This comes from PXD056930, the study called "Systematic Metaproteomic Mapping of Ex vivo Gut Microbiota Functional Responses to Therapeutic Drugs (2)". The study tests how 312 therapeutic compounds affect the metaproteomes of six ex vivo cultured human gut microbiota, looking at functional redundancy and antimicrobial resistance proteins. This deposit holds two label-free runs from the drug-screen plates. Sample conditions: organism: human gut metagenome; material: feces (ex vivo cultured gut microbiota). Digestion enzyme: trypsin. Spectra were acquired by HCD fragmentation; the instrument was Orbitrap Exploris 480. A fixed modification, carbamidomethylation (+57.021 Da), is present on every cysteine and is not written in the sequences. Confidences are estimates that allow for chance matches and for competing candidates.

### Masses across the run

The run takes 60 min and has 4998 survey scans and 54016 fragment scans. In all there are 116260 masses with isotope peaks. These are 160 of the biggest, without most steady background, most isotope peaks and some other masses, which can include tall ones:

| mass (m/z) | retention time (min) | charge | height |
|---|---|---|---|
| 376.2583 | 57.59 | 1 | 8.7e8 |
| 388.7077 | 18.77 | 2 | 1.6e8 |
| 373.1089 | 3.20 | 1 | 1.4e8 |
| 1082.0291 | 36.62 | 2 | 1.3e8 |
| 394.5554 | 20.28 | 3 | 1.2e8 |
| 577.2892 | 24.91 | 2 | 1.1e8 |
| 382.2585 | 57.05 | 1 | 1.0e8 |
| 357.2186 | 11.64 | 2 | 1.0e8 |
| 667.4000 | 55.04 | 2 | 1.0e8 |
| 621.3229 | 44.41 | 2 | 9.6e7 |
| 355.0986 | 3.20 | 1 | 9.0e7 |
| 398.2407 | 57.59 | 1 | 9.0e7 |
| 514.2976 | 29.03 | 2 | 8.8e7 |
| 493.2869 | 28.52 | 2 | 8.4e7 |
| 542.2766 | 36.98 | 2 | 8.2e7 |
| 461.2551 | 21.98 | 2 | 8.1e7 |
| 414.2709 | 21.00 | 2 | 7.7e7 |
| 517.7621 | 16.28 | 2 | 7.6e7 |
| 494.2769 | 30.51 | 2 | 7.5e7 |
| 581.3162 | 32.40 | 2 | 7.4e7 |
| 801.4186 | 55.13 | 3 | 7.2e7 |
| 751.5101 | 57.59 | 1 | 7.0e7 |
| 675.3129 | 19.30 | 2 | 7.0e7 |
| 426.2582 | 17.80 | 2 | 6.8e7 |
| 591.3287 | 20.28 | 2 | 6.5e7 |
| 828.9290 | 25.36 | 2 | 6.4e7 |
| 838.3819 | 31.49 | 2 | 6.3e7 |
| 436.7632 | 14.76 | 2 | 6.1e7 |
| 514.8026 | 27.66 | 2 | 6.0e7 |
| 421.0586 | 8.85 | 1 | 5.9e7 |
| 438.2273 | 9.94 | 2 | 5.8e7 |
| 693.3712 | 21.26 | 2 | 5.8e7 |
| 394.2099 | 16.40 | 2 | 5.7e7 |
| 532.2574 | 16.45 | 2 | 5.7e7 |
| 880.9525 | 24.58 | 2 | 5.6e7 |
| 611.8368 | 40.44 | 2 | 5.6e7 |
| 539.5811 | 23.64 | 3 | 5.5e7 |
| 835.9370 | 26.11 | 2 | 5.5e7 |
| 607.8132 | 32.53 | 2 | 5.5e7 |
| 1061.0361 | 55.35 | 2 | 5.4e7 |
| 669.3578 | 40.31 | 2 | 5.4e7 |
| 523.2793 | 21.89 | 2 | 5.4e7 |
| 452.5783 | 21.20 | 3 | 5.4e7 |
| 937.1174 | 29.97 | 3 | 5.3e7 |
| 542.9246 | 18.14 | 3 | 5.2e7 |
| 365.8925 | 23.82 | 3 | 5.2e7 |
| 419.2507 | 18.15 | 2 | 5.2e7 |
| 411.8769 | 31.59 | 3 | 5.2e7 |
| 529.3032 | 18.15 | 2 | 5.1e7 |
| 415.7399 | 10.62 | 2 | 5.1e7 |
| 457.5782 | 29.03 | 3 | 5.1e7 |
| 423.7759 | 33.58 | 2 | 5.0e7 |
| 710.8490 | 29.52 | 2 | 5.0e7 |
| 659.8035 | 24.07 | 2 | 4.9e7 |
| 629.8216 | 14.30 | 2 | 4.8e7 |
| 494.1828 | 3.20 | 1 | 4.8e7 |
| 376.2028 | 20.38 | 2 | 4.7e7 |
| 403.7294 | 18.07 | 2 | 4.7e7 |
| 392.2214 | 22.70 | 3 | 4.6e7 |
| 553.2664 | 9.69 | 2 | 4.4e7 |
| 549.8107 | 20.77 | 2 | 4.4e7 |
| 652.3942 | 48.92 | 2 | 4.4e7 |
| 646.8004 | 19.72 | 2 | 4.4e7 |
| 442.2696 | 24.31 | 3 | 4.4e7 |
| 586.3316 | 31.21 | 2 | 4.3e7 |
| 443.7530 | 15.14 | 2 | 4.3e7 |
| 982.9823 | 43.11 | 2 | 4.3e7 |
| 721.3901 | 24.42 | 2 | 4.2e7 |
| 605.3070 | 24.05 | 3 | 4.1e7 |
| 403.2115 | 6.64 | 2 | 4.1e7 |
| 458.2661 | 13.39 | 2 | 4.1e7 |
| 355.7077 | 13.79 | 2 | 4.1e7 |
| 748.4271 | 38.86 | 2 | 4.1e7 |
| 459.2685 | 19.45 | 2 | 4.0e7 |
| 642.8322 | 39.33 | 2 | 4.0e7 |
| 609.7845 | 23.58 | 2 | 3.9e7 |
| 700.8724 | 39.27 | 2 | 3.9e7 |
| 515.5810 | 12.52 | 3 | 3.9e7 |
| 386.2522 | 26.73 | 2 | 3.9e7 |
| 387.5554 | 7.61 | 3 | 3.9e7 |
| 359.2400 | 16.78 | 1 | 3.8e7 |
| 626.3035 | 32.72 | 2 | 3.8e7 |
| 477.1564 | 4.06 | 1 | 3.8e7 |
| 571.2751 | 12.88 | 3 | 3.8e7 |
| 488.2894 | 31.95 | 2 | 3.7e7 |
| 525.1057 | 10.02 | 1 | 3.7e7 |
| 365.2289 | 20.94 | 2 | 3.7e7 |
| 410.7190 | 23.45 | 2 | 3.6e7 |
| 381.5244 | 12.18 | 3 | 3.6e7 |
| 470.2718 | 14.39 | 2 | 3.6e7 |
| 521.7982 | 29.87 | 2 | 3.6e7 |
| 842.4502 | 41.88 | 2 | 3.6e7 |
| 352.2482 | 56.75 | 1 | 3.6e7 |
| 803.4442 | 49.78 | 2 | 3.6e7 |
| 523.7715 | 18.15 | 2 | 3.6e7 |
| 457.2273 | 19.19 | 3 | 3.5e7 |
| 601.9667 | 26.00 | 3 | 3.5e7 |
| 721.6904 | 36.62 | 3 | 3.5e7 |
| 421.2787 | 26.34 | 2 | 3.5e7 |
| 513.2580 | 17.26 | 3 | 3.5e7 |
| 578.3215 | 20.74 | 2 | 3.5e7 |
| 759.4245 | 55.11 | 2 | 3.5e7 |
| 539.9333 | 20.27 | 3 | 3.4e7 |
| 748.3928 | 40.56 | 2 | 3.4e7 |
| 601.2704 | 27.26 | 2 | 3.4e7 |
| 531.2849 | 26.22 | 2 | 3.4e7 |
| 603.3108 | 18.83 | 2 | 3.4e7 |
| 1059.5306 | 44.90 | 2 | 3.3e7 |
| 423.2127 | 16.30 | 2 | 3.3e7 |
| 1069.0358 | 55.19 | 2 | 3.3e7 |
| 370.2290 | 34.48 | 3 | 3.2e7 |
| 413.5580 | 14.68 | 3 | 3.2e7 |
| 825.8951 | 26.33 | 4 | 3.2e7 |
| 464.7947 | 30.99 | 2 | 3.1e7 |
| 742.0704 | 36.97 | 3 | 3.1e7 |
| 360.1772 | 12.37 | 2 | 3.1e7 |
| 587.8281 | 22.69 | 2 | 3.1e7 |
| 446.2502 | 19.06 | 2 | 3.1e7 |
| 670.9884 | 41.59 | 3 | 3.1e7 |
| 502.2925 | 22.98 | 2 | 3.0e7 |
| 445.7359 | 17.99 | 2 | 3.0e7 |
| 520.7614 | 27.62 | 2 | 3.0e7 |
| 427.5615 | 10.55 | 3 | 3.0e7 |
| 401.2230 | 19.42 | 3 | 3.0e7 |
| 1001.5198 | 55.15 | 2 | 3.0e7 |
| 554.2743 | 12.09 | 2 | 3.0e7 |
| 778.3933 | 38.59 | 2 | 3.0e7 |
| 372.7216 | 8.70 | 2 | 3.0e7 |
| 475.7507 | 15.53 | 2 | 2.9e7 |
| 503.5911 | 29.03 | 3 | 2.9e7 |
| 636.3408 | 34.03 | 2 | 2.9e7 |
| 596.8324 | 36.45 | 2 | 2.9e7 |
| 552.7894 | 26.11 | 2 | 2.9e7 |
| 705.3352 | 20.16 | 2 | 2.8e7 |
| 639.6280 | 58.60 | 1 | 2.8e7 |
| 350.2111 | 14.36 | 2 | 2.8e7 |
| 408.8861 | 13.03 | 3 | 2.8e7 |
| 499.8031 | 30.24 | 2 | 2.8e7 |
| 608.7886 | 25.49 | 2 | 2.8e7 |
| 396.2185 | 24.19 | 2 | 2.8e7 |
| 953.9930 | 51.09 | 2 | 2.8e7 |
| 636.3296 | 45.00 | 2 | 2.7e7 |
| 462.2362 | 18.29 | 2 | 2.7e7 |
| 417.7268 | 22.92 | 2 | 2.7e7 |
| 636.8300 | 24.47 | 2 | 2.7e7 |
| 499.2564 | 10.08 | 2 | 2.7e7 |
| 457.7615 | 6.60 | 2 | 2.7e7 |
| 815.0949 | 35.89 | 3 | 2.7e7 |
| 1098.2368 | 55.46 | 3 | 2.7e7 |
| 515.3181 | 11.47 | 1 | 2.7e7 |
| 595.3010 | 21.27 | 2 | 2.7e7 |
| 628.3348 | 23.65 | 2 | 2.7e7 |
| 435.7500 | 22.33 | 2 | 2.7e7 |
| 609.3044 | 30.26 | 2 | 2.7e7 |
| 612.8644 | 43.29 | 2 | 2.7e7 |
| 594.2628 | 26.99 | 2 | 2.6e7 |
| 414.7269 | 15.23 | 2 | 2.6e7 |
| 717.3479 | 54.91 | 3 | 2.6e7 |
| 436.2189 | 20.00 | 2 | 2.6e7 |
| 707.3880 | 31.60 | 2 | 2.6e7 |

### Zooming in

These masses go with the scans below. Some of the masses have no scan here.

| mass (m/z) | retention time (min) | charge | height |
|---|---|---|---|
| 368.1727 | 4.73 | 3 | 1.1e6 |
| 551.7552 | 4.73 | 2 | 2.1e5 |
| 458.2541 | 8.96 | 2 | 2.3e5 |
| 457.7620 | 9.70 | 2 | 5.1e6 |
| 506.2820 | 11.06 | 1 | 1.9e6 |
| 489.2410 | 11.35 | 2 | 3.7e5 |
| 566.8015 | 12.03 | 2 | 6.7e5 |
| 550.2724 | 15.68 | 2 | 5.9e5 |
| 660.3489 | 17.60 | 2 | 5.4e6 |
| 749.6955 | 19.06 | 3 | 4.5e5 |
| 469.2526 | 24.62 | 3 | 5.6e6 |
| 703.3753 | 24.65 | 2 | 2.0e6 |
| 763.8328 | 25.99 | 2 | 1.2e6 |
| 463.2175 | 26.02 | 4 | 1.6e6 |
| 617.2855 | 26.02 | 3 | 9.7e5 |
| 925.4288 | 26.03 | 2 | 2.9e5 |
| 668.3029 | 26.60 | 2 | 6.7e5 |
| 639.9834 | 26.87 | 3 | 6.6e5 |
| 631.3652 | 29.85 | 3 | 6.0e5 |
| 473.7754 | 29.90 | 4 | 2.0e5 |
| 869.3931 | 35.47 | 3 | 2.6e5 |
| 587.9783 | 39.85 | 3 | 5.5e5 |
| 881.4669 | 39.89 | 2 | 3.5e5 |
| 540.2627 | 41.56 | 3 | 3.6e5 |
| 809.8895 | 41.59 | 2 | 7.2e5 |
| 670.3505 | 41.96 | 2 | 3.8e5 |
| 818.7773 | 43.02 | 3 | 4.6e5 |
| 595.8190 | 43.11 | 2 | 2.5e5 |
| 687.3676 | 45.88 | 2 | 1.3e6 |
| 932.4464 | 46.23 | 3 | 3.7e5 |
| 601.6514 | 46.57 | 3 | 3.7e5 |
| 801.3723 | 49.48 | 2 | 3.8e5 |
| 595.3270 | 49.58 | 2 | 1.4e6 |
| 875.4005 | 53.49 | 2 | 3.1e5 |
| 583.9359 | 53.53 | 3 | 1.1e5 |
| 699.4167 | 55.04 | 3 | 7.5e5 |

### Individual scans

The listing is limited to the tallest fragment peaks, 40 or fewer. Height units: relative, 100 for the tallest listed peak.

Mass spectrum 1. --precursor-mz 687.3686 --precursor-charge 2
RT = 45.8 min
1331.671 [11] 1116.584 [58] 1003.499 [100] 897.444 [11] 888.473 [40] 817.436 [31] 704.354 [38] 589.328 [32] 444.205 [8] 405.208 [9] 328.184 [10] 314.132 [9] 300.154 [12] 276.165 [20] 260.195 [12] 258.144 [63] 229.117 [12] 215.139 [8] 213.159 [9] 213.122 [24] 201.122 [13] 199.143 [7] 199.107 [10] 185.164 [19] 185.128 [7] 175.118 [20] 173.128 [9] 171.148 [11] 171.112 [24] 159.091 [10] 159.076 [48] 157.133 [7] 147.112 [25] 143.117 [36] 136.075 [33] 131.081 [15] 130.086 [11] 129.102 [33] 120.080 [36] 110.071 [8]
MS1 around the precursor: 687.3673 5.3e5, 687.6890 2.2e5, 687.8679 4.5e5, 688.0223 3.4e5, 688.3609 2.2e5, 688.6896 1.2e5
Likeliest peptide: SAVIDAIDAIETR, high
Ion assignments: [(1003.499, "y9+"), (258.144, "b3+"), (1116.584, "y10+"), (159.076, "b2+"), (888.473, "y8+"), (704.354, "y6+"), (143.117, "internal-AV-CO"), (589.328, "y5+"), (817.436, "y7+"), (171.112, "internal-AV"), (175.118, "y1+"), (276.165, "y2+"), (185.164, "internal-VI-CO"), (131.081, "a2+"), (201.122, "internal-ID-CO"), (300.154, "internal-IDA"), (229.117, "internal-ID"), (328.184, "internal-VID"), (213.159, "internal-VI"), (405.208, "y3+"), (185.128, "internal-AI"), (157.133, "internal-AI-CO")]

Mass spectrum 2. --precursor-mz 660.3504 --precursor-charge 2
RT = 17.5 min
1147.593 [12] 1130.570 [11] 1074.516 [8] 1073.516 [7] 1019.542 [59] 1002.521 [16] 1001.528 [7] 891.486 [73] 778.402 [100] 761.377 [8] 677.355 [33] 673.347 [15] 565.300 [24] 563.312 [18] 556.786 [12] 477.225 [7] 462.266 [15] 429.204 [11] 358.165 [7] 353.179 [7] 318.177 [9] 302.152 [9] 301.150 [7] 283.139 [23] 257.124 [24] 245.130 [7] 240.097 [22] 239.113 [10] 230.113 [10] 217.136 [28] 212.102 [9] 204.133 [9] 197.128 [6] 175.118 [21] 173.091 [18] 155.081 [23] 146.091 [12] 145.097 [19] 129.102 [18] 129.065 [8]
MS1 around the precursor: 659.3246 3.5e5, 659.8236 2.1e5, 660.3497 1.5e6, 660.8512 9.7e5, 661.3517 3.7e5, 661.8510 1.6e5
Likeliest peptide: ATQQLTNTSSLR, high
Ion assignments: [(778.402, "y7+"), (891.486, "y8+"), (1019.542, "y9+"), (677.355, "y6+"), (565.300, "y10-H2O++"), (257.124, "internal-QQ"), (283.139, "b3-H2O+"), (155.081, "b2-H2O+"), (175.118, "y1+"), (145.097, "a2+"), (563.312, "y5+"), (173.091, "b2+"), (1002.521, "y9-NH3+"), (462.266, "y4+"), (1147.593, "y10+"), (1130.570, "y10-NH3+"), (429.204, "b4+"), (230.113, "internal-TQ"), (212.102, "internal-TQ-H2O"), (761.377, "y7-NH3+"), (301.150, "b3+"), (1001.528, "y9-H2O+")]
Probable second peptide in the scan: MLGASGQPVSADGK [z=2] - y2+ 204.133, b2+ 245.130, b3+ 302.152, y5+ 477.225, y7+ 673.347, y12+ 1073.516

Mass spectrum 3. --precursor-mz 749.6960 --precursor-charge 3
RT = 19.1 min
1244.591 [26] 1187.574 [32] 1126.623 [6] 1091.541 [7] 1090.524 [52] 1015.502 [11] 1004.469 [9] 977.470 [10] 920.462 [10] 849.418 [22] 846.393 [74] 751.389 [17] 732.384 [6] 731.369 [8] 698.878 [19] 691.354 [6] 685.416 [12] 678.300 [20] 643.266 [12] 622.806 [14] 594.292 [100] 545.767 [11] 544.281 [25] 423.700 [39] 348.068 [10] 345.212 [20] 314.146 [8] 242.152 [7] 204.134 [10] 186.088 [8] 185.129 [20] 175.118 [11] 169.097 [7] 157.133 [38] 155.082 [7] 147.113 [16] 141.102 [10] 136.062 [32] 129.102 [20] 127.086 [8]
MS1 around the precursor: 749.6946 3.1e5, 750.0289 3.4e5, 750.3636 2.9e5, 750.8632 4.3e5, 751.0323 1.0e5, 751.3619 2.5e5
Likeliest peptide: ALGTGVDKSGEIDSAPAGTNSDGK, fairly high
Ion assignments: [(846.393, "y9+"), (423.700, "y9++"), (157.133, "a2+"), (678.300, "y7+"), (185.129, "b2+"), (129.102, "y1-H2O+"), (147.113, "y1+"), (1015.502, "b11+"), (204.134, "y2+"), (1004.469, "y11+"), (242.152, "b3+")]

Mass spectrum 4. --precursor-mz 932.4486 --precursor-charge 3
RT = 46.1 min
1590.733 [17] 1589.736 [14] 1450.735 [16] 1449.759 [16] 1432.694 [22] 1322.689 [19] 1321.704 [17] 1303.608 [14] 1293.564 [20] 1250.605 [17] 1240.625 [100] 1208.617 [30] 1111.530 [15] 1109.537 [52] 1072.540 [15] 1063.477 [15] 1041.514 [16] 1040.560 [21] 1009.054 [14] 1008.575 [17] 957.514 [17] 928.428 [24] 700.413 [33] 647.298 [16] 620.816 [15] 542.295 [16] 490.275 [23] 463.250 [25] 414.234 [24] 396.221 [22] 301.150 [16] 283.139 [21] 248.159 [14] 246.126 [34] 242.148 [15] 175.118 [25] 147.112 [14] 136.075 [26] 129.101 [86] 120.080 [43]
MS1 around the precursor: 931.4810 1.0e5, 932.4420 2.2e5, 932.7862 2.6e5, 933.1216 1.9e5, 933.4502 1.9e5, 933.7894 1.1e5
Likeliest peptide: KQECVDTTTFTLMPADEQPLPAFR, fairly high
Ion assignments: [(1240.625, "y11+"), (120.080, "b2-H2O++"), (700.413, "y6+"), (175.118, "y1+"), (463.250, "internal-TFTL"), (490.275, "y4+"), (1293.564, "b11-H2O+"), (957.514, "y8+"), (647.298, "b11-H2O++"), (620.816, "y11++"), (1063.477, "b9+"), (1072.540, "y9+")]

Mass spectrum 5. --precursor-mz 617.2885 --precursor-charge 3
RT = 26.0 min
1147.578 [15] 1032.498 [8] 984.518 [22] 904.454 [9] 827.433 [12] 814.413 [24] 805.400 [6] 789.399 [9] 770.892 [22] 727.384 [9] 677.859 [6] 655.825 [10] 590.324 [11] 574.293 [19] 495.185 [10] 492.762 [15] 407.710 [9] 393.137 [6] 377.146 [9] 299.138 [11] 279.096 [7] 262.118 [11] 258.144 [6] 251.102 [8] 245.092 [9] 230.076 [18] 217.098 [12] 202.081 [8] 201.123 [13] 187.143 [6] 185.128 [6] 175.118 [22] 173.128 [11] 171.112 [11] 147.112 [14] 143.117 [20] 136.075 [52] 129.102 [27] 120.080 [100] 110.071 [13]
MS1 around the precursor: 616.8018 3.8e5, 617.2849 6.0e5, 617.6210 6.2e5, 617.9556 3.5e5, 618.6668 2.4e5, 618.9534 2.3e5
Likeliest peptide: FNDYYYGISHAESKR, high
Ion assignments: [(120.080, "Imm-F"), (136.075, "Imm-Y"), (814.413, "y7+"), (984.518, "y9+"), (175.118, "y1+"), (143.117, "internal-GI-CO"), (574.293, "y10++"), (230.076, "internal-ND"), (1147.578, "y10+"), (492.762, "y9++"), (110.071, "Imm-H"), (201.123, "internal-IS"), (262.118, "b2+"), (171.112, "internal-GI"), (590.324, "y5+"), (173.128, "internal-IS-CO"), (655.825, "y11++"), (727.384, "y6+"), (407.710, "y7++"), (245.092, "b2-NH3+"), (377.146, "b3+"), (202.081, "internal-ND-CO"), (251.102, "internal-DY-CO"), (279.096, "internal-DY"), (393.137, "internal-NDY"), (258.144, "internal-GIS")]

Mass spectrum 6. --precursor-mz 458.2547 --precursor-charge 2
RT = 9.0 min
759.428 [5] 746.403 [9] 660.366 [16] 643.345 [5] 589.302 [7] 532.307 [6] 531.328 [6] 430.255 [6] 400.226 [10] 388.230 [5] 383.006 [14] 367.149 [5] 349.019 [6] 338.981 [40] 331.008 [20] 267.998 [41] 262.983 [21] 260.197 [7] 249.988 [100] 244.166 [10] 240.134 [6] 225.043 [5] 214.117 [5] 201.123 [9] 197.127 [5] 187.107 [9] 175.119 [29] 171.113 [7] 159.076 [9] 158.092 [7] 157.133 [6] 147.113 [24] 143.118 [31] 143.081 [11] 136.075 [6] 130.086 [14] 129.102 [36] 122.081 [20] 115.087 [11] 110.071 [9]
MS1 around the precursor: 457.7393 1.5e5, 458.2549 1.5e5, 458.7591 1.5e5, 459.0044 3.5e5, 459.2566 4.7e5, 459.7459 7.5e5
Likeliest peptide: unassigned

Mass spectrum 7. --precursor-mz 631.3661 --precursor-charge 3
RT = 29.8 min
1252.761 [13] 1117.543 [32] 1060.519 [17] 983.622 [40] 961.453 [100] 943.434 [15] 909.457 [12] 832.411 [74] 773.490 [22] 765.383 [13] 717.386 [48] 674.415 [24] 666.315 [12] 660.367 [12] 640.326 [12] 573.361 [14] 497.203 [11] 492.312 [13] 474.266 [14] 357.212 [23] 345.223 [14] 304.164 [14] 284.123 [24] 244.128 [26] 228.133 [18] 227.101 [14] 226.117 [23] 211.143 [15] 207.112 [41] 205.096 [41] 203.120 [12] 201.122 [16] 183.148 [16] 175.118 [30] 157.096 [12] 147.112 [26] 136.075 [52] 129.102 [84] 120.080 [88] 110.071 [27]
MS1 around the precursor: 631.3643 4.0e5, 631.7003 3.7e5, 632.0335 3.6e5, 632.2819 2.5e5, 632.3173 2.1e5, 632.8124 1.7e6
Likeliest peptide: DKIPADPTAPLVTGIAGKK, fairly high
Ion assignments: [(129.102, "y1-H2O+"), (983.622, "y10+"), (147.112, "y1+"), (244.128, "b2+"), (674.415, "y7+"), (284.123, "internal-PAD"), (357.212, "b3+"), (226.117, "b2-H2O+"), (773.490, "y8+"), (573.361, "y6+"), (227.101, "b2-NH3+"), (492.312, "y10++"), (1252.761, "y13+"), (660.367, "b13++"), (640.326, "b6+"), (909.457, "b9+")]

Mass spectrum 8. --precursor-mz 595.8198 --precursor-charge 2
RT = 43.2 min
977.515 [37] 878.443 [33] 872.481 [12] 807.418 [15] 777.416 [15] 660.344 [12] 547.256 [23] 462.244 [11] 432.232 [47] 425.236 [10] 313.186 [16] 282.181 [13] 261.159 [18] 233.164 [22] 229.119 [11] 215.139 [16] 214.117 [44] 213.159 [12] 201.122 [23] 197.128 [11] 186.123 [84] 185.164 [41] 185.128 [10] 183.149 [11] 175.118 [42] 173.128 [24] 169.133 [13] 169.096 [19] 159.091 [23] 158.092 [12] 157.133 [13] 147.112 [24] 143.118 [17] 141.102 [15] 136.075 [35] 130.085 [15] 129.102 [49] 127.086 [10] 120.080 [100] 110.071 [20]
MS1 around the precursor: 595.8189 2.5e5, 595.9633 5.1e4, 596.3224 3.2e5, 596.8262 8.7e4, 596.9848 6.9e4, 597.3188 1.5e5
Likeliest peptide: NVVAFIN(deam)AWR, high
Ion assignments: [(120.080, "Imm-F"), (186.123, "a2+"), (432.232, "y3+"), (214.117, "b2+"), (175.118, "y1+"), (977.515, "y8+"), (878.443, "y7+"), (547.256, "y4+"), (159.091, "Imm-W"), (201.122, "internal-IN(deam)-CO"), (233.164, "internal-FI-CO"), (261.159, "internal-FI"), (313.186, "b3+"), (807.418, "y6+"), (660.344, "y5+"), (158.092, "y1-NH3+"), (229.119, "internal-IN(deam)")]

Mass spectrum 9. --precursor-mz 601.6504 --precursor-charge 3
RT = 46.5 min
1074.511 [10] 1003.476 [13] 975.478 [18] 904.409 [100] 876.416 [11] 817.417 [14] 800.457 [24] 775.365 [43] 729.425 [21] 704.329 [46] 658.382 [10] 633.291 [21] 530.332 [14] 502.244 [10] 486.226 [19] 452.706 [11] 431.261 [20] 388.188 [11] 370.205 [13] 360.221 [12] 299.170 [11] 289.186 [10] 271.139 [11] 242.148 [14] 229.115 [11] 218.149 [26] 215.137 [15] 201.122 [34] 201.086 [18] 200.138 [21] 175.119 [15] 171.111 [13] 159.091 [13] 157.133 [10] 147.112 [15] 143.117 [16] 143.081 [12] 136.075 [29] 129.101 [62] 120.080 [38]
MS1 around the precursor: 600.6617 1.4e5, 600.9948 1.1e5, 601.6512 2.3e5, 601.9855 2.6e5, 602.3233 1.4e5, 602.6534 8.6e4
Likeliest peptide: RVDDFAAEVAAQVAAAKA, high
Ion assignments: [(904.409, "b8+"), (704.329, "b6+"), (775.365, "b7+"), (120.080, "b2-NH3++"), (201.122, "y2-NH3+"), (218.149, "y2+"), (800.457, "y9+"), (200.138, "y2-H2O+"), (729.425, "y8+"), (633.291, "b5+"), (431.261, "y5+"), (486.226, "b4+"), (201.086, "internal-AE"), (975.478, "a9+"), (143.117, "internal-VA-CO"), (242.148, "internal-VAA"), (530.332, "y6+"), (171.111, "internal-VA"), (1003.476, "b9+"), (370.205, "internal-VAAQ"), (360.221, "y4+"), (143.081, "internal-AA"), (876.416, "a8+"), (271.139, "internal-AAQ"), (229.115, "internal-EV"), (452.706, "b8++"), (388.188, "b7++"), (299.170, "internal-AQV"), (289.186, "y3+"), (502.244, "b9++"), (1074.511, "b10+"), (658.382, "y7+")]

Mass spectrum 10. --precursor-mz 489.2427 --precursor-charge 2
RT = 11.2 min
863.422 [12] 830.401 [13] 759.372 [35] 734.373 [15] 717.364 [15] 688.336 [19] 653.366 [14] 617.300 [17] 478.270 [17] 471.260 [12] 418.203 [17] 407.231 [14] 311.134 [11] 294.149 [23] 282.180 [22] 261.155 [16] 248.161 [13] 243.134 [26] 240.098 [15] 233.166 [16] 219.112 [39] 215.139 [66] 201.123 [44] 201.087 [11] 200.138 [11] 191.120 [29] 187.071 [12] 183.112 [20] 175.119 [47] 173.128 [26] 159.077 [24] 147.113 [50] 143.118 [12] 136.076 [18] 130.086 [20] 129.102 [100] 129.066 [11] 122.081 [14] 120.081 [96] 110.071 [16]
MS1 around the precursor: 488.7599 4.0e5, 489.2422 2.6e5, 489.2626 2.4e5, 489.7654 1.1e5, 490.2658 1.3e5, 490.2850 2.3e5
Likeliest peptide: FAAAQAGADR, high
Ion assignments: [(120.081, "Imm-F"), (175.119, "y1+"), (219.112, "b2+"), (759.372, "y8+"), (191.120, "a2+"), (688.336, "b8+"), (418.203, "y4+"), (617.300, "b7+"), (830.401, "y9+")]

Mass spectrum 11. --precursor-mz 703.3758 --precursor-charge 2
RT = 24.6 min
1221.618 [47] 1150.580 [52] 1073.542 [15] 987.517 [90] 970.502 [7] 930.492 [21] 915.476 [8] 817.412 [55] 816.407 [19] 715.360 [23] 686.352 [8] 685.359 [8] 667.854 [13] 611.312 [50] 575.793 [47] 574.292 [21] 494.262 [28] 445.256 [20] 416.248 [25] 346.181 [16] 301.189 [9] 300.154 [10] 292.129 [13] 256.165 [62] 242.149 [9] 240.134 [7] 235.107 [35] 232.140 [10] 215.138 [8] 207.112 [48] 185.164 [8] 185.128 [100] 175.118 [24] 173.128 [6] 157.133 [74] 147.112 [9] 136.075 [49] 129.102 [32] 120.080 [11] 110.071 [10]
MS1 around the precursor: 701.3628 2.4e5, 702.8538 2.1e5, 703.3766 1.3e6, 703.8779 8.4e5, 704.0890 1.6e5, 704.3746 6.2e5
Likeliest peptide: ALAYGLDKEVGNR, high
Ion assignments: [(185.128, "b2+"), (987.517, "y9+"), (157.133, "a2+"), (256.165, "b3+"), (817.412, "y7+"), (1150.580, "y10+"), (611.312, "y11++"), (136.075, "Imm-Y"), (207.112, "internal-AY-CO"), (1221.618, "y11+"), (575.793, "y10++"), (235.107, "internal-AY"), (494.262, "y9++"), (175.118, "y1+"), (930.492, "y8+"), (574.292, "y5+"), (346.181, "y3+"), (667.854, "y12++"), (292.129, "internal-AYG"), (685.359, "y6-NH3+"), (686.352, "b7-H2O+")]

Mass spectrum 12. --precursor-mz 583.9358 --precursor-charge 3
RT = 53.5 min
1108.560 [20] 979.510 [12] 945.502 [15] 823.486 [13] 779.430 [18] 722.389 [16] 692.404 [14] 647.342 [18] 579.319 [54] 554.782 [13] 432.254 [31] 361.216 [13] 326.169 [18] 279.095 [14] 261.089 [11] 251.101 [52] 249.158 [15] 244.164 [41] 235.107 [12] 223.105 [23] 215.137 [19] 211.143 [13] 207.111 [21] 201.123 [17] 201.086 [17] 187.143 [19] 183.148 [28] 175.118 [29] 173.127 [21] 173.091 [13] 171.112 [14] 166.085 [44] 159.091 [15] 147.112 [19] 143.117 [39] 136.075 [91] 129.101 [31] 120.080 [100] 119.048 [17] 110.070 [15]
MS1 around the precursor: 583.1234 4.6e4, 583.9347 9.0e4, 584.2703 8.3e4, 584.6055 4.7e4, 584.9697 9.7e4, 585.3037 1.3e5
Likeliest peptide: DYYAEEAESLFASVR, high
Ion assignments: [(120.080, "Imm-F"), (136.075, "Imm-Y"), (579.319, "y5+"), (251.101, "a2+"), (432.254, "y4+"), (175.118, "y1+"), (207.111, "internal-YA-CO"), (173.127, "internal-SL-CO"), (1108.560, "y10+"), (779.430, "y7+"), (201.086, "internal-AE"), (201.123, "internal-SL"), (279.095, "b2+"), (692.404, "y6+"), (554.782, "y10++"), (361.216, "y3+"), (173.091, "internal-AE-CO"), (979.510, "y9+"), (235.107, "internal-YA"), (261.089, "b2-H2O+")]

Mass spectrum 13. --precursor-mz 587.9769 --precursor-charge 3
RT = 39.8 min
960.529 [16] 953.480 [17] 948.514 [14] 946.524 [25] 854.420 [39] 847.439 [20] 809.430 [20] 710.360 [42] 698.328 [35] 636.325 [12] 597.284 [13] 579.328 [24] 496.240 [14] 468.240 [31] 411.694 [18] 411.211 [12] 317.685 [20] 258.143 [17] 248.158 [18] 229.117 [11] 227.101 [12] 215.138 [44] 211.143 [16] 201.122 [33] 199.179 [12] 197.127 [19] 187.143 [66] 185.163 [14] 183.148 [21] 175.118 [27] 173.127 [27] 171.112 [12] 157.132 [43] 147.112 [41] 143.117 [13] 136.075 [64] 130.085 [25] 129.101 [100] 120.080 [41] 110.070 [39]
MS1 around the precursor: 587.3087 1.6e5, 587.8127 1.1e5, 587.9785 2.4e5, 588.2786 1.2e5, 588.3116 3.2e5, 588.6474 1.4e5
Likeliest peptide: TLIHNMVVGVTEGYTK, high
Ion assignments: [(129.101, "y1-H2O+"), (187.143, "a2+"), (136.075, "Imm-Y"), (215.138, "b2+"), (710.360, "b6+"), (147.112, "y1+"), (110.070, "Imm-H"), (854.420, "y8+"), (698.328, "y6+"), (201.122, "internal-VT"), (468.240, "y4+"), (173.127, "internal-VT-CO"), (130.085, "y1-NH3+"), (579.328, "b5+"), (809.430, "b7+"), (197.127, "b2-H2O+"), (248.158, "y2+"), (258.143, "internal-GVT"), (953.480, "y9+"), (597.284, "y5+")]

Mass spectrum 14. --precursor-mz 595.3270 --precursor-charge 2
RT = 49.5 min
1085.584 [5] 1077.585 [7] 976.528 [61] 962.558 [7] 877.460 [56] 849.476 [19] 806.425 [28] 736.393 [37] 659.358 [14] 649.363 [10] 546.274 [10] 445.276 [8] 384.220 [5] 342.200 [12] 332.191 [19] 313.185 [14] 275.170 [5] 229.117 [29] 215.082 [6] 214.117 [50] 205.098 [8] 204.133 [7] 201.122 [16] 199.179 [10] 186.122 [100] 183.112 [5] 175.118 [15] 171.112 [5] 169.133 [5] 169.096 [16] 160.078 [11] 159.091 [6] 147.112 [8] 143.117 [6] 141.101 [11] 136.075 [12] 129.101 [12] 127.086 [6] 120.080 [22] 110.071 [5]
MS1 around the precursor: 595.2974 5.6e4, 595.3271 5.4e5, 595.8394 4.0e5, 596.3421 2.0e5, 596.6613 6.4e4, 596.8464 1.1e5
Compared with scan 8, this peptide measures about 0.99 Da lighter. Recurring here: scan 8's b2+, b3+ and y1+. Shifted by that mass: scan 8's y4+ to 546.274, y5+ to 659.358, y6+ to 806.425, y7+ to 877.460, y8+ to 976.528.
Likeliest peptide: NVVAFINAWR, high
Ion assignments: [(186.122, "a2+"), (976.528, "y8+"), (877.460, "y7+"), (214.117, "b2+"), (806.425, "y6+"), (120.080, "Imm-F"), (175.118, "y1+"), (313.185, "b3+"), (659.358, "y5+"), (546.274, "y4+"), (143.117, "internal-VA-CO"), (159.091, "Imm-W"), (171.112, "internal-VA"), (384.220, "b4+")]
Probable second peptide in the scan: IDIISGFLGAGK [z=2] - y1+ 147.112, y2+ 204.133, b2+ 229.117, y3+ 275.170, y4+ 332.191, b3+ 342.200, y5+ 445.276, y7+ 649.363, y8+ 736.393, y9+ 849.476, y10+ 962.558, y11+ 1077.585

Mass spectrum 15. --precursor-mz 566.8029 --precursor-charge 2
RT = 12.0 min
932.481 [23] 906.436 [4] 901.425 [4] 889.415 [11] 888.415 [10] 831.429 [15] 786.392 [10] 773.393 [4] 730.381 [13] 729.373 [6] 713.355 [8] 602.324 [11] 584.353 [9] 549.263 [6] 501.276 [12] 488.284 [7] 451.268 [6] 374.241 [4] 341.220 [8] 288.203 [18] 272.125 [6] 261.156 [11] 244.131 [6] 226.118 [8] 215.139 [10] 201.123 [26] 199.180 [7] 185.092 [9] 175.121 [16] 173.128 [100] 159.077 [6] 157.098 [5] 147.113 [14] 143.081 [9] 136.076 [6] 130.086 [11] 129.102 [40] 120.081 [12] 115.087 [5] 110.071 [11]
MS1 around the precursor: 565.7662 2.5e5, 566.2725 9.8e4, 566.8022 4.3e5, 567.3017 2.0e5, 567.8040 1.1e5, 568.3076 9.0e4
Likeliest peptide: SLTTQNNLNK, high
Ion assignments: [(173.128, "a2+"), (129.102, "y1-H2O+"), (201.123, "b2+"), (932.481, "y8+"), (831.429, "y7+"), (147.113, "y1+"), (730.381, "y6+"), (602.324, "y5+"), (261.156, "y2+"), (130.086, "y1-NH3+"), (215.139, "internal-LT"), (713.355, "y6-NH3+"), (488.284, "y4+"), (244.131, "y2-NH3+"), (374.241, "y3+")]

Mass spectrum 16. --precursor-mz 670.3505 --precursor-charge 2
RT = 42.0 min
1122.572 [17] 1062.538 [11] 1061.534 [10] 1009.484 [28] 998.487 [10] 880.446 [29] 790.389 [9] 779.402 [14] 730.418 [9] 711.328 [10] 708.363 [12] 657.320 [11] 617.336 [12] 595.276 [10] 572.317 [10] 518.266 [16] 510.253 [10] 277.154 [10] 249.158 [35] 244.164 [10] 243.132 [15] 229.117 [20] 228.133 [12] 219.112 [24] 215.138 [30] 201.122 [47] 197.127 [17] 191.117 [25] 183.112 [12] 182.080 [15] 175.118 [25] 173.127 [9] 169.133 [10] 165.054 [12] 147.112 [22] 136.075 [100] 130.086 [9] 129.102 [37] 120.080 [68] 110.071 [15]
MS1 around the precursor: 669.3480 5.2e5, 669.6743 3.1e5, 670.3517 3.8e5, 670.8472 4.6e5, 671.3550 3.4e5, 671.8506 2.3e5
Likeliest peptide: EVINNLFFSEK, high
Ion assignments: [(120.080, "Imm-F"), (201.122, "a2+"), (129.102, "y1-H2O+"), (147.112, "y1+"), (229.117, "b2+"), (657.320, "y5+"), (998.487, "y8+"), (510.253, "y4+"), (130.086, "y1-NH3+")]

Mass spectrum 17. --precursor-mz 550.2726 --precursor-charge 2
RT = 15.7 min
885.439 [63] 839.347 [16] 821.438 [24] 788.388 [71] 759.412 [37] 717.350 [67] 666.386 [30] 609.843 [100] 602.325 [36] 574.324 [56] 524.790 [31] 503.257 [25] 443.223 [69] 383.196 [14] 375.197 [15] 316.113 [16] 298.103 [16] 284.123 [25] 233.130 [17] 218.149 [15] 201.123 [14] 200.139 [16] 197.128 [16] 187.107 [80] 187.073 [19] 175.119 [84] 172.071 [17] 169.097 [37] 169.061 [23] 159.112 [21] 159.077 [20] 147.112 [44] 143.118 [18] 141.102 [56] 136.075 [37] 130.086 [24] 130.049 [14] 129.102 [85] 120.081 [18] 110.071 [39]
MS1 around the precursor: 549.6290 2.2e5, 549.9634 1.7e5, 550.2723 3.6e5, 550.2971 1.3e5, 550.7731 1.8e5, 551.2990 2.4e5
Likeliest peptide: DVPADVQAER, high
Ion assignments: [(175.119, "y1+"), (187.107, "a2+"), (788.388, "y7+"), (443.223, "y8++"), (717.350, "y6+"), (885.439, "y8+"), (602.325, "y5+"), (503.257, "y4+"), (284.123, "internal-PAD"), (375.197, "y3+"), (383.196, "b4+")]

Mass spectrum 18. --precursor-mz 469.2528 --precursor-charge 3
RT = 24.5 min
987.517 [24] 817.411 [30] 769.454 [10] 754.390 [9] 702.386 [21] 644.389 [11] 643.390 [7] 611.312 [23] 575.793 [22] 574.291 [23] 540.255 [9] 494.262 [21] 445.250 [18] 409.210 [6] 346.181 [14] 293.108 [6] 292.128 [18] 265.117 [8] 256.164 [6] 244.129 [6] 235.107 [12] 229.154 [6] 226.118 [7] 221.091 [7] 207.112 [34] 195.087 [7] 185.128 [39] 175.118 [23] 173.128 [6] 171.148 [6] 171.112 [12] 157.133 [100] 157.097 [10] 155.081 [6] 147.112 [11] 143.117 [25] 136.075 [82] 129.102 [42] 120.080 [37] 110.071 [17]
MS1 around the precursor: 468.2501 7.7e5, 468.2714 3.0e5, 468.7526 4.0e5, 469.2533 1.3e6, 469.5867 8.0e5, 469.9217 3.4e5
The same neutral mass as scan 11, at another charge and at about the same time. Shared peaks include scan 11's y1+, y3+, y5+, y7+, y9+, y9++, y10++ and y11++.
Likeliest peptide: ALAYGLDKEVGNR, high
Ion assignments: [(157.133, "a2+"), (136.075, "Imm-Y"), (129.102, "internal-VG-CO"), (185.128, "b2+"), (207.112, "internal-AY-CO"), (817.411, "y7+"), (143.117, "internal-GL-CO"), (987.517, "y9+"), (611.312, "y11++"), (175.118, "y1+"), (574.291, "y5+"), (575.793, "y10++"), (494.262, "y9++"), (702.386, "y6+"), (292.128, "internal-AYG"), (445.250, "y4+"), (346.181, "y3+"), (171.112, "internal-GL"), (235.107, "internal-AY"), (157.097, "internal-VG"), (221.091, "internal-YG"), (409.210, "y7++"), (244.129, "internal-DK"), (256.164, "b3+")]

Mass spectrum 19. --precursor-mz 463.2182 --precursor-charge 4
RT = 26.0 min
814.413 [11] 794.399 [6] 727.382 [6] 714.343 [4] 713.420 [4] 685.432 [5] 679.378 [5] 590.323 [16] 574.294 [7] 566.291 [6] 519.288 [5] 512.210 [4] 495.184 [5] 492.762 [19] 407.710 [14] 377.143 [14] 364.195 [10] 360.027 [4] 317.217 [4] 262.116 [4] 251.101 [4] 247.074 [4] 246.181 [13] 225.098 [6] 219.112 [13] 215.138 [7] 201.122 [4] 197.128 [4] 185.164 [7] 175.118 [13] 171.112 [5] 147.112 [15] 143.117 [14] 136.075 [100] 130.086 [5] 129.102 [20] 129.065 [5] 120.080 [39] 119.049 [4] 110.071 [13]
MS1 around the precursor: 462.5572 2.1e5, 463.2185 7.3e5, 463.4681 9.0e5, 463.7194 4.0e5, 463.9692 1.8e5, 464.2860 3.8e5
The same neutral mass as scan 5, in a different charge state and at about the same time. Shared peaks include scan 5's b3+, y1+, y5+, y6+, y7+, y7++, y9++ and y10++.
Likeliest peptide: FNDYYYGISHAESKR, high
Ion assignments: [(136.075, "Imm-Y"), (120.080, "Imm-F"), (492.762, "y9++"), (590.323, "y5+"), (407.710, "y7++"), (143.117, "internal-GI-CO"), (377.143, "b3+"), (175.118, "y1+"), (110.071, "Imm-H"), (814.413, "y7+"), (364.195, "y6++"), (574.294, "y10++"), (727.382, "y6+"), (225.098, "internal-SH"), (519.288, "y4+"), (171.112, "internal-GI"), (201.122, "internal-IS"), (262.116, "b2+")]

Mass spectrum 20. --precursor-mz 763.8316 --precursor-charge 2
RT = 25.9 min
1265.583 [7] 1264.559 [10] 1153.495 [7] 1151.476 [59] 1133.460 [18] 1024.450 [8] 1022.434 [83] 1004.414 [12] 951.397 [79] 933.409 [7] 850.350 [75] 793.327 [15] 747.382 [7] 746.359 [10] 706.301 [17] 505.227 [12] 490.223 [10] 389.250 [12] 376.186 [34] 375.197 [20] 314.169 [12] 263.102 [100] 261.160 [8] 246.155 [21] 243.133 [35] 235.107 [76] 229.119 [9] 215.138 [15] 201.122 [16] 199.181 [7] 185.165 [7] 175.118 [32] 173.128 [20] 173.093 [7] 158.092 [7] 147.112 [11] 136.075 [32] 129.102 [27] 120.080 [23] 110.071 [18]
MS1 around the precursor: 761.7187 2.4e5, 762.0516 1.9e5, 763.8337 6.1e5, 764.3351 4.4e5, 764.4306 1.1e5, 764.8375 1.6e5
Likeliest peptide: DFLEATGSSEDEAR, high
Ion assignments: [(263.102, "b2+"), (1022.434, "y10+"), (951.397, "y9+"), (235.107, "a2+"), (850.350, "y8+"), (1151.476, "y11+"), (243.133, "internal-LE"), (376.186, "b3+"), (175.118, "y1+"), (120.080, "Imm-F"), (246.155, "y2+"), (375.197, "y3+"), (1133.460, "y11-H2O+"), (706.301, "y6+"), (215.138, "internal-LE-CO"), (793.327, "y7+"), (1004.414, "y10-H2O+"), (314.169, "internal-LEA"), (505.227, "b4+"), (1264.559, "y12+"), (490.223, "y4+"), (261.160, "internal-FL"), (173.093, "internal-AT"), (158.092, "y1-NH3+")]

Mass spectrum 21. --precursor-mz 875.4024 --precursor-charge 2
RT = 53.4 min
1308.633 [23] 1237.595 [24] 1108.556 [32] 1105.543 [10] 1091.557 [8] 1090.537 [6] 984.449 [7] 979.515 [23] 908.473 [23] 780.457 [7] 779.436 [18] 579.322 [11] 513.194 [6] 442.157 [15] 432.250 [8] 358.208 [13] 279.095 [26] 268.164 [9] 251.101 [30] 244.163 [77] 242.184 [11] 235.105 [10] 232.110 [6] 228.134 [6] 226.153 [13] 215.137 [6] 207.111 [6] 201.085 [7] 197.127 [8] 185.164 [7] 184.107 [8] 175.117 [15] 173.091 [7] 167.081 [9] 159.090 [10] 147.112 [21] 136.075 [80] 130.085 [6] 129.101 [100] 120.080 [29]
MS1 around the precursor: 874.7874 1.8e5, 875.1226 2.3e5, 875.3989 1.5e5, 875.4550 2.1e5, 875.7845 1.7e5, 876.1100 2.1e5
Same neutral mass as scan 12, in a different charge state and at about the same time. Shared peaks include scan 12's b2+, y1+, y4+, y5+, y7+, y9+ and y10+.
Likeliest peptide: DYYAEEAESLFASVR, high
Ion assignments: [(136.075, "Imm-Y"), (1108.556, "y10+"), (251.101, "a2+"), (120.080, "Imm-F"), (279.095, "b2+"), (1237.595, "y11+"), (1308.633, "y12+"), (908.473, "y8+"), (979.515, "y9+"), (779.436, "y7+"), (175.117, "y1+"), (442.157, "b3+"), (579.322, "y5+"), (235.105, "internal-YA"), (432.250, "y4+"), (173.091, "internal-AE-CO"), (201.085, "internal-AE"), (513.194, "b4+"), (207.111, "internal-YA-CO"), (1090.537, "y10-H2O+")]

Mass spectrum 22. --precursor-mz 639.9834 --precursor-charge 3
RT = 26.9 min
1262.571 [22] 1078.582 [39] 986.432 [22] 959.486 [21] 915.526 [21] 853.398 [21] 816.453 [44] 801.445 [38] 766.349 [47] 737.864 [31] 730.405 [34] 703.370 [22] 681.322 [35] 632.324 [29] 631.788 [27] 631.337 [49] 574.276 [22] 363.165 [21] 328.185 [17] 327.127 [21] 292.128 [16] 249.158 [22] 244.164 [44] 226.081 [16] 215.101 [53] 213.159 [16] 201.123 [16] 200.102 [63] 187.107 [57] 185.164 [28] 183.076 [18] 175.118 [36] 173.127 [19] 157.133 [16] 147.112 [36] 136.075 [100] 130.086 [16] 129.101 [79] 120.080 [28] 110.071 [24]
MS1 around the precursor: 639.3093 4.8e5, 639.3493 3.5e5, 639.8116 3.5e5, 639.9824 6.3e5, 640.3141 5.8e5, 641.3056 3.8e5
Likeliest peptide: ENTVIVDGMGDKDAIANR, fairly high
Ion assignments: [(175.118, "y1+"), (681.322, "y13++"), (737.864, "y14++"), (631.788, "y12++"), (1262.571, "y12+"), (574.276, "y11++"), (959.486, "y9+"), (327.127, "b3-H2O+"), (226.081, "b2-H2O+")]
Probable second peptide in the scan: AQYVLAEQVTR [z=2] - b2+ 200.102, b3+ 363.165, y6+ 703.370, y7+ 816.453, y9+ 1078.582

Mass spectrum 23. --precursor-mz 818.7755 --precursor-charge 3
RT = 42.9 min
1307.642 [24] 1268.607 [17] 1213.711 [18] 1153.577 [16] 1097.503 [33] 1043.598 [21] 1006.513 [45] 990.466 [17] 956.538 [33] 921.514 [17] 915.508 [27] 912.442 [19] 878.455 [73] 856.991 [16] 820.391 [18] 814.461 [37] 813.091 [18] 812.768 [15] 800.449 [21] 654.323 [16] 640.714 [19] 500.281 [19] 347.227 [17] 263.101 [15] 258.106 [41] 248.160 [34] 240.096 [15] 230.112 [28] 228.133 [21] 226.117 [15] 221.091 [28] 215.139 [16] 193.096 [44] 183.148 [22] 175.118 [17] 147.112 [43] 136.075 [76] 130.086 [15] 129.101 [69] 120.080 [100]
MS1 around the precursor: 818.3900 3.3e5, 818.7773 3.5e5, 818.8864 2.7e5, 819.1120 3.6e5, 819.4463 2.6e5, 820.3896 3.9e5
Likeliest peptide: QEINQELADSLGLKTPEGALVTK, high
Ion assignments: [(129.101, "y1-H2O+"), (147.112, "y1+"), (258.106, "b2+"), (814.461, "y8+"), (248.160, "y2+"), (230.112, "a2+"), (915.508, "y9+"), (1043.598, "y10+"), (800.449, "y16++"), (1213.711, "y12+"), (813.091, "precursor-NH3+++"), (347.227, "y3+"), (921.514, "y18++"), (856.991, "y17++"), (240.096, "b2-H2O+"), (812.768, "precursor-H2O+++"), (130.086, "y1-NH3+")]

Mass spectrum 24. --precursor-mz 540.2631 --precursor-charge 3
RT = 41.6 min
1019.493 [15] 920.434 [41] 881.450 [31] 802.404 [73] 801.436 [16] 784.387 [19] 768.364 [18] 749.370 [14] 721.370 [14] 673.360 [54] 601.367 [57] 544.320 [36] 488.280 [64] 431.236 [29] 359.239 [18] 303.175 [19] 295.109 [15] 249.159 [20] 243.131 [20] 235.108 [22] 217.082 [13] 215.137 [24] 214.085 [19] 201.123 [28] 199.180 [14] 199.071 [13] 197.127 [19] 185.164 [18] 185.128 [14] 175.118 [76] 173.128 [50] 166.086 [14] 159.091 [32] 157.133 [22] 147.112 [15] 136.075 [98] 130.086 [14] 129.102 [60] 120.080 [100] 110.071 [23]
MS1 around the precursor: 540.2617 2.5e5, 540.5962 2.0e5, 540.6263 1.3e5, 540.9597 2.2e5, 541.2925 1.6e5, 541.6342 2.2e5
Likeliest peptide: QMDSELIEELQQR, high
Ion assignments: [(175.118, "y1+"), (802.404, "y6+"), (673.360, "y5+"), (544.320, "y4+"), (431.236, "y3+"), (303.175, "y2+"), (784.387, "y6-H2O+")]
Probable second peptide in the scan: KFAITDEDVIELAR [z=3] - y3+ 359.239, y4+ 488.280, y5+ 601.367, b8+ 920.434

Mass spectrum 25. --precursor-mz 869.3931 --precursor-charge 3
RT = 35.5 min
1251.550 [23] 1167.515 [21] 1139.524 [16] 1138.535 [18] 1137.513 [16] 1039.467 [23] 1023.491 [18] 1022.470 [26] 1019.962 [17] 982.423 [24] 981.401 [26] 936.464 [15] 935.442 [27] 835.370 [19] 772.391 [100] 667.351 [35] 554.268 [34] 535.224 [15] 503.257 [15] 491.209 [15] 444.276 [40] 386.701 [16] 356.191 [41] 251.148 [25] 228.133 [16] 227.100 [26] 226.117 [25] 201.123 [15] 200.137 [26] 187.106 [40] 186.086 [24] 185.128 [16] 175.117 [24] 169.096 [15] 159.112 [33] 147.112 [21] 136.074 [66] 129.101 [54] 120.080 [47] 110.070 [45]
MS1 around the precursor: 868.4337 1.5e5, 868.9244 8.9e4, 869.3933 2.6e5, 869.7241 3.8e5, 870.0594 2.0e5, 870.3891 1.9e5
Likeliest peptide: VSPNDHANFGQSTNDSYPTAFHLS, fairly high
Ion assignments: [(772.391, "y7+"), (136.074, "Imm-Y"), (120.080, "Imm-F"), (110.070, "Imm-H"), (356.191, "y3+"), (187.106, "b2+"), (667.351, "internal-PTAFHL"), (554.268, "internal-PTAFH"), (159.112, "a2+"), (935.442, "y8+"), (1022.470, "y9+"), (251.148, "internal-HL"), (982.423, "b9+"), (186.086, "internal-AN"), (1039.467, "b10+"), (1251.550, "y11+"), (1167.515, "b11+"), (835.370, "b8+"), (1137.513, "y10+"), (386.701, "y7++"), (503.257, "y4+"), (535.224, "internal-PNDHA"), (169.096, "b2-H2O+"), (201.123, "y2-H2O+")]

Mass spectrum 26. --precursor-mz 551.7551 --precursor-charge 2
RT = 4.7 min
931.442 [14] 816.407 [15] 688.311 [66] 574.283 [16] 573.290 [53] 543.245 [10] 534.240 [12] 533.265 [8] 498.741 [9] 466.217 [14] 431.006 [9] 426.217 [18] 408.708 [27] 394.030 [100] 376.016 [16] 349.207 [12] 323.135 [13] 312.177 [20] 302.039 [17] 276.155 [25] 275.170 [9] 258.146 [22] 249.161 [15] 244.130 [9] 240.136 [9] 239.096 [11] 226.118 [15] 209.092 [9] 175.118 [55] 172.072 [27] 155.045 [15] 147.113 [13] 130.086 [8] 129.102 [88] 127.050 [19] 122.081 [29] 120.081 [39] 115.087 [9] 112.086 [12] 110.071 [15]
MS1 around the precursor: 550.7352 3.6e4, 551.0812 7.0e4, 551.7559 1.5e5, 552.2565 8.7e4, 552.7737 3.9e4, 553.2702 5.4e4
Likeliest peptide: GNDKDFNHR, high
Ion assignments: [(688.311, "y5+"), (175.118, "y1+"), (573.290, "y4+"), (120.081, "Imm-F"), (408.708, "y6++"), (172.072, "b2+"), (312.177, "y2+"), (426.217, "y3+"), (110.071, "Imm-H"), (155.045, "b2-NH3+"), (816.407, "y6+"), (466.217, "y7++"), (931.442, "y7+"), (112.086, "Imm-R-NH3"), (543.245, "precursor-NH3++"), (244.130, "internal-DK")]

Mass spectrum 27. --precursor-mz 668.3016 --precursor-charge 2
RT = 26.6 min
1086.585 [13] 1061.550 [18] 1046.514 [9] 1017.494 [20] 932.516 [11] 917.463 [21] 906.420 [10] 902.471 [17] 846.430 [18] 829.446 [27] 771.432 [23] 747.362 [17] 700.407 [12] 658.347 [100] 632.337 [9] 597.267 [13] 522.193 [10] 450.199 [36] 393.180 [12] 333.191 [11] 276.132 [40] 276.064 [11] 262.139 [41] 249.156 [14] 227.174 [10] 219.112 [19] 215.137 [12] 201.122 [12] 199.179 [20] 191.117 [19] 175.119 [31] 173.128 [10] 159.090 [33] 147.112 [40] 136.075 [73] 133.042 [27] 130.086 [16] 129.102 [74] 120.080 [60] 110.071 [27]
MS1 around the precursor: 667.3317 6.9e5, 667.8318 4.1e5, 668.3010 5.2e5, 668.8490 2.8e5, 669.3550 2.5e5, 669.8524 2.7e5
Likeliest peptide: TGCDMLPETVGR, fairly high
Ion assignments: [(658.347, "y6+"), (175.119, "y1+"), (133.042, "Imm-C(cam)"), (771.432, "y7+"), (1017.494, "y9+"), (902.471, "y8+")]

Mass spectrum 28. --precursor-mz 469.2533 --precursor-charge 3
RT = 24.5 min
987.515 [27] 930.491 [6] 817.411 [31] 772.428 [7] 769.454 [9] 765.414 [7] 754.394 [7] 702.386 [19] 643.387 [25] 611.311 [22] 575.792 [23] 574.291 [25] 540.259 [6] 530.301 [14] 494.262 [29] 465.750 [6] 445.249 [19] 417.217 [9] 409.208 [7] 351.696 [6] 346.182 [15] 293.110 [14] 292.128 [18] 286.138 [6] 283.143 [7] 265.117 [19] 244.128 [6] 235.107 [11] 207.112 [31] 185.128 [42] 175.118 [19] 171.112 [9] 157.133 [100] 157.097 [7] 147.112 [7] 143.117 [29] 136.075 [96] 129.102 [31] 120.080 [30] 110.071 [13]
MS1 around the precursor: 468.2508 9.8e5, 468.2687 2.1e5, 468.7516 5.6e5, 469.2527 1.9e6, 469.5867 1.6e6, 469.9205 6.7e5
The same neutral mass as scan 11, in a different charge state and at about the same time. Recurring here: scan 11's y3+, y5+, y7+, y8+, y9+, y9++, y10++ and y11++.
Likeliest peptide: ALAYGLDKEVGNR, high
Ion assignments: [(157.133, "a2+"), (136.075, "Imm-Y"), (185.128, "b2+"), (129.102, "internal-VG-CO"), (817.411, "y7+"), (207.112, "internal-AY-CO"), (143.117, "internal-GL-CO"), (494.262, "y9++"), (987.515, "y9+"), (574.291, "y5+"), (575.792, "y10++"), (611.311, "y11++"), (702.386, "y6+"), (445.249, "y4+"), (175.118, "y1+"), (292.128, "internal-AYG"), (346.182, "y3+"), (235.107, "internal-AY"), (171.112, "internal-GL"), (409.208, "y7++"), (157.097, "internal-VG"), (244.128, "internal-DK"), (930.491, "y8+"), (465.750, "y8++"), (351.696, "y6++"), (286.138, "internal-GLD")]

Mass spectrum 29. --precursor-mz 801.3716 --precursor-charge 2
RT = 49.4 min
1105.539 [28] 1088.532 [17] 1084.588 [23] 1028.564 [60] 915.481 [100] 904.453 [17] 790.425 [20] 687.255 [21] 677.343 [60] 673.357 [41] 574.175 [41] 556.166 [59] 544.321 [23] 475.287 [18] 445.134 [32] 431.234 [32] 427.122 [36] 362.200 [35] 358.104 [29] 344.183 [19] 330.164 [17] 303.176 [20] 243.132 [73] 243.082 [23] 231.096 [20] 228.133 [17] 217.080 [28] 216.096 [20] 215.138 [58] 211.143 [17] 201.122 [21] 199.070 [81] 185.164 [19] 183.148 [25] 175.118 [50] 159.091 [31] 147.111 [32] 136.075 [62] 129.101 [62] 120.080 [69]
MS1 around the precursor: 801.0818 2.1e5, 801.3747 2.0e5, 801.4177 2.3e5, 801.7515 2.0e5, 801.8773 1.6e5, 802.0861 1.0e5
Compared with scan 24, the neutral mass is about 17.04 Da lighter. Shared peaks include scan 24's y1+, y2+, y3+, y4+ and y5+.
Likeliest peptide: (pyro)-QMDSELIEELQQR, fairly high
Ion assignments: [(915.481, "y7+"), (1028.564, "y8+"), (556.166, "b5-H2O+"), (175.118, "y1+"), (574.175, "b5+"), (673.357, "y5+"), (427.122, "b4-H2O+"), (445.134, "b4+"), (431.234, "y3+"), (358.104, "b3+"), (243.082, "b2+"), (544.321, "y4+"), (687.255, "b6+"), (303.176, "y2+"), (330.164, "internal-SEL")]

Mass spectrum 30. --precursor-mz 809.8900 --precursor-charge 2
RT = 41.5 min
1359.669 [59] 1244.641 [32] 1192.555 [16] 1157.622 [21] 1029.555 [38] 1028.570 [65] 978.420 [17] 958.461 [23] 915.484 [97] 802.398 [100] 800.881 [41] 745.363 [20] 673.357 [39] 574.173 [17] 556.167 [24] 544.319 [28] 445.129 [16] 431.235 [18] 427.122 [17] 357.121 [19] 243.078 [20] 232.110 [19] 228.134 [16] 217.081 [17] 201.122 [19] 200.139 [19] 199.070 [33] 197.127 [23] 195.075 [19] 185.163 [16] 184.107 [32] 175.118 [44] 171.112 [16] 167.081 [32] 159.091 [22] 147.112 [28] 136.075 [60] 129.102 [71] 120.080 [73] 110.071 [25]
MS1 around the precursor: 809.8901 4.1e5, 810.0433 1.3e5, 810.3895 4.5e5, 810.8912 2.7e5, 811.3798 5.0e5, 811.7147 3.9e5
The same neutral mass as scan 24, in a different charge state and at about the same time. Recurring here: that scan's y1+, y3+, y4+, y5+ and y6+.
Likeliest peptide: QMDSELIEELQQR, high
Ion assignments: [(802.398, "y6+"), (915.484, "y7+"), (1028.570, "y8+"), (1359.669, "y11+"), (175.118, "y1+"), (800.881, "precursor-H2O++"), (673.357, "y5+"), (199.070, "internal-SE-H2O"), (1244.641, "y10+"), (544.319, "y4+"), (1157.622, "y9+"), (243.078, "b2-NH3+"), (232.110, "a2+"), (357.121, "b3-H2O+"), (431.235, "y3+"), (217.081, "internal-SE"), (574.173, "b5-NH3+")]

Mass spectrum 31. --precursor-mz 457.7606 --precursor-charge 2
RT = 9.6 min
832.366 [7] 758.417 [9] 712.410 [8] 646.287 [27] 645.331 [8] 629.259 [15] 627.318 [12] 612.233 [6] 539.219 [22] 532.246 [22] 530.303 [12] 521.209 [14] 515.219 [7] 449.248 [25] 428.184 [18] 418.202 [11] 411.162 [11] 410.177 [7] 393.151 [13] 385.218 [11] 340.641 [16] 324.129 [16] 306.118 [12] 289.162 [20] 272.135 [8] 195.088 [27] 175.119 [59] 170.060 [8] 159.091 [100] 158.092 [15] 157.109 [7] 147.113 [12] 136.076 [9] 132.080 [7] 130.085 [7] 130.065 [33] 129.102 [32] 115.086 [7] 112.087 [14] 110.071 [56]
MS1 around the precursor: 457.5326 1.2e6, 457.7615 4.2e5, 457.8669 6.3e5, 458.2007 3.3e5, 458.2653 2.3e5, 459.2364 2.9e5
Likeliest peptide: RIDNQLR, fairly high
Ion assignments: [(175.119, "y1+"), (449.248, "precursor-NH3++"), (158.092, "y1-NH3+"), (112.087, "Imm-R-NH3"), (530.303, "y4+"), (627.318, "b5+"), (385.218, "b3+"), (758.417, "y6+"), (645.331, "y5+"), (157.109, "y1-H2O+")]
Probable second peptide in the scan: HGESQWNNENR [z=3] - b2+ 195.088, y2+ 289.162, b3+ 324.129, b4+ 411.162, y3+ 418.202, y4+ 532.246, b5+ 539.219, y5+ 646.287, y6+ 832.366

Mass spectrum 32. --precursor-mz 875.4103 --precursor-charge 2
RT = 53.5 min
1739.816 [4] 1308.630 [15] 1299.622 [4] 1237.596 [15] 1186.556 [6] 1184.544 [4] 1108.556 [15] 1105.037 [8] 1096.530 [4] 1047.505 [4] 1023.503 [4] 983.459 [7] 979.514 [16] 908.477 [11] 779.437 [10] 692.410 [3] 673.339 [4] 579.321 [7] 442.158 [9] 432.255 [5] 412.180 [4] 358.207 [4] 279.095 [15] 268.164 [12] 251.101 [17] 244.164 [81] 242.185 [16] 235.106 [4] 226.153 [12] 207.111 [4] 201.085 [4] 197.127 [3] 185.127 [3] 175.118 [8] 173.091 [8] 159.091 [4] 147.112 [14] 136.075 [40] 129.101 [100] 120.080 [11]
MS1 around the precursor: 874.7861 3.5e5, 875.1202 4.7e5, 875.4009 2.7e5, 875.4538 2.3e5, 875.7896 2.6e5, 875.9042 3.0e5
Same precursor as scan 21 and at about the same time. Recurring here: scan 21's y4+, y5+, y7+, y8+, y9+, y10+, y11+ and y12+.
Likeliest peptide: DYYAEEAESLFASVR, fairly high
Ion assignments: [(136.075, "Imm-Y"), (251.101, "a2+"), (979.514, "y9+"), (279.095, "b2+"), (1308.630, "y12+"), (1108.556, "y10+"), (1237.596, "y11+"), (120.080, "Imm-F"), (908.477, "y8+"), (779.437, "y7+"), (442.158, "b3+"), (175.118, "y1+"), (579.321, "y5+"), (432.255, "y4+"), (692.410, "y6+")]

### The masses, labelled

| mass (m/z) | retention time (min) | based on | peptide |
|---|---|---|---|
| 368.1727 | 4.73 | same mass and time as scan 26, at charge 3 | GNDKDFNHR |
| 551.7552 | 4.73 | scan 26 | GNDKDFNHR |
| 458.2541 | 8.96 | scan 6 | unassigned |
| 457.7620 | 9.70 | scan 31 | RIDNQLR |
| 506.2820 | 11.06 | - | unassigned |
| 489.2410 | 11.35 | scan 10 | FAAAQAGADR |
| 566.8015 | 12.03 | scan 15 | SLTTQNNLNK |
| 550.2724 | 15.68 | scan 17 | DVPADVQAER |
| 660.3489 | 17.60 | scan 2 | ATQQLTNTSSLR |
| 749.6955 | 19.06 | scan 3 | ALGTGVDKSGEIDSAPAGTNSDGK |
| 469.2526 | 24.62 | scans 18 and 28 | ALAYGLDKEVGNR |
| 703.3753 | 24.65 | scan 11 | ALAYGLDKEVGNR |
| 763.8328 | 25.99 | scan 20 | DFLEATGSSEDEAR |
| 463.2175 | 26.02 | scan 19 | FNDYYYGISHAESKR |
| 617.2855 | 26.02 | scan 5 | FNDYYYGISHAESKR |
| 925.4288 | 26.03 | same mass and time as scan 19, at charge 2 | FNDYYYGISHAESKR |
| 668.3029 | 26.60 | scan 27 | TGCDMLPETVGR |
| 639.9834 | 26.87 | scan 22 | ENTVIVDGMGDKDAIANR |
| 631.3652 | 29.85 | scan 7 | DKIPADPTAPLVTGIAGKK |
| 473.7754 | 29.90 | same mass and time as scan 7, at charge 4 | DKIPADPTAPLVTGIAGKK |
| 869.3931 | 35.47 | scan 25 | VSPNDHANFGQSTNDSYPTAFHLS |
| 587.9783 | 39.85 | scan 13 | TLIHNMVVGVTEGYTK |
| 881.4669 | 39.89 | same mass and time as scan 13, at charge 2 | TLIHNMVVGVTEGYTK |
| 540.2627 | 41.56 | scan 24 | QMDSELIEELQQR |
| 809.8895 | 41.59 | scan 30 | QMDSELIEELQQR |
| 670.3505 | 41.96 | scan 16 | EVINNLFFSEK |
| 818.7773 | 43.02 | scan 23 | QEINQELADSLGLKTPEGALVTK |
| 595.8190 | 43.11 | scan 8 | NVVAFIN(deam)AWR |
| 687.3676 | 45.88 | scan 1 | SAVIDAIDAIETR |
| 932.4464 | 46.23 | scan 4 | KQECVDTTTFTLMPADEQPLPAFR |
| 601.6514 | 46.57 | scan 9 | RVDDFAAEVAAQVAAAKA |
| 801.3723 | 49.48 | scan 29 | (pyro)-QMDSELIEELQQR |
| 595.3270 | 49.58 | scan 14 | NVVAFINAWR |
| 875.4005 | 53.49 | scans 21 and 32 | DYYAEEAESLFASVR |
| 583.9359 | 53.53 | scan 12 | DYYAEEAESLFASVR |
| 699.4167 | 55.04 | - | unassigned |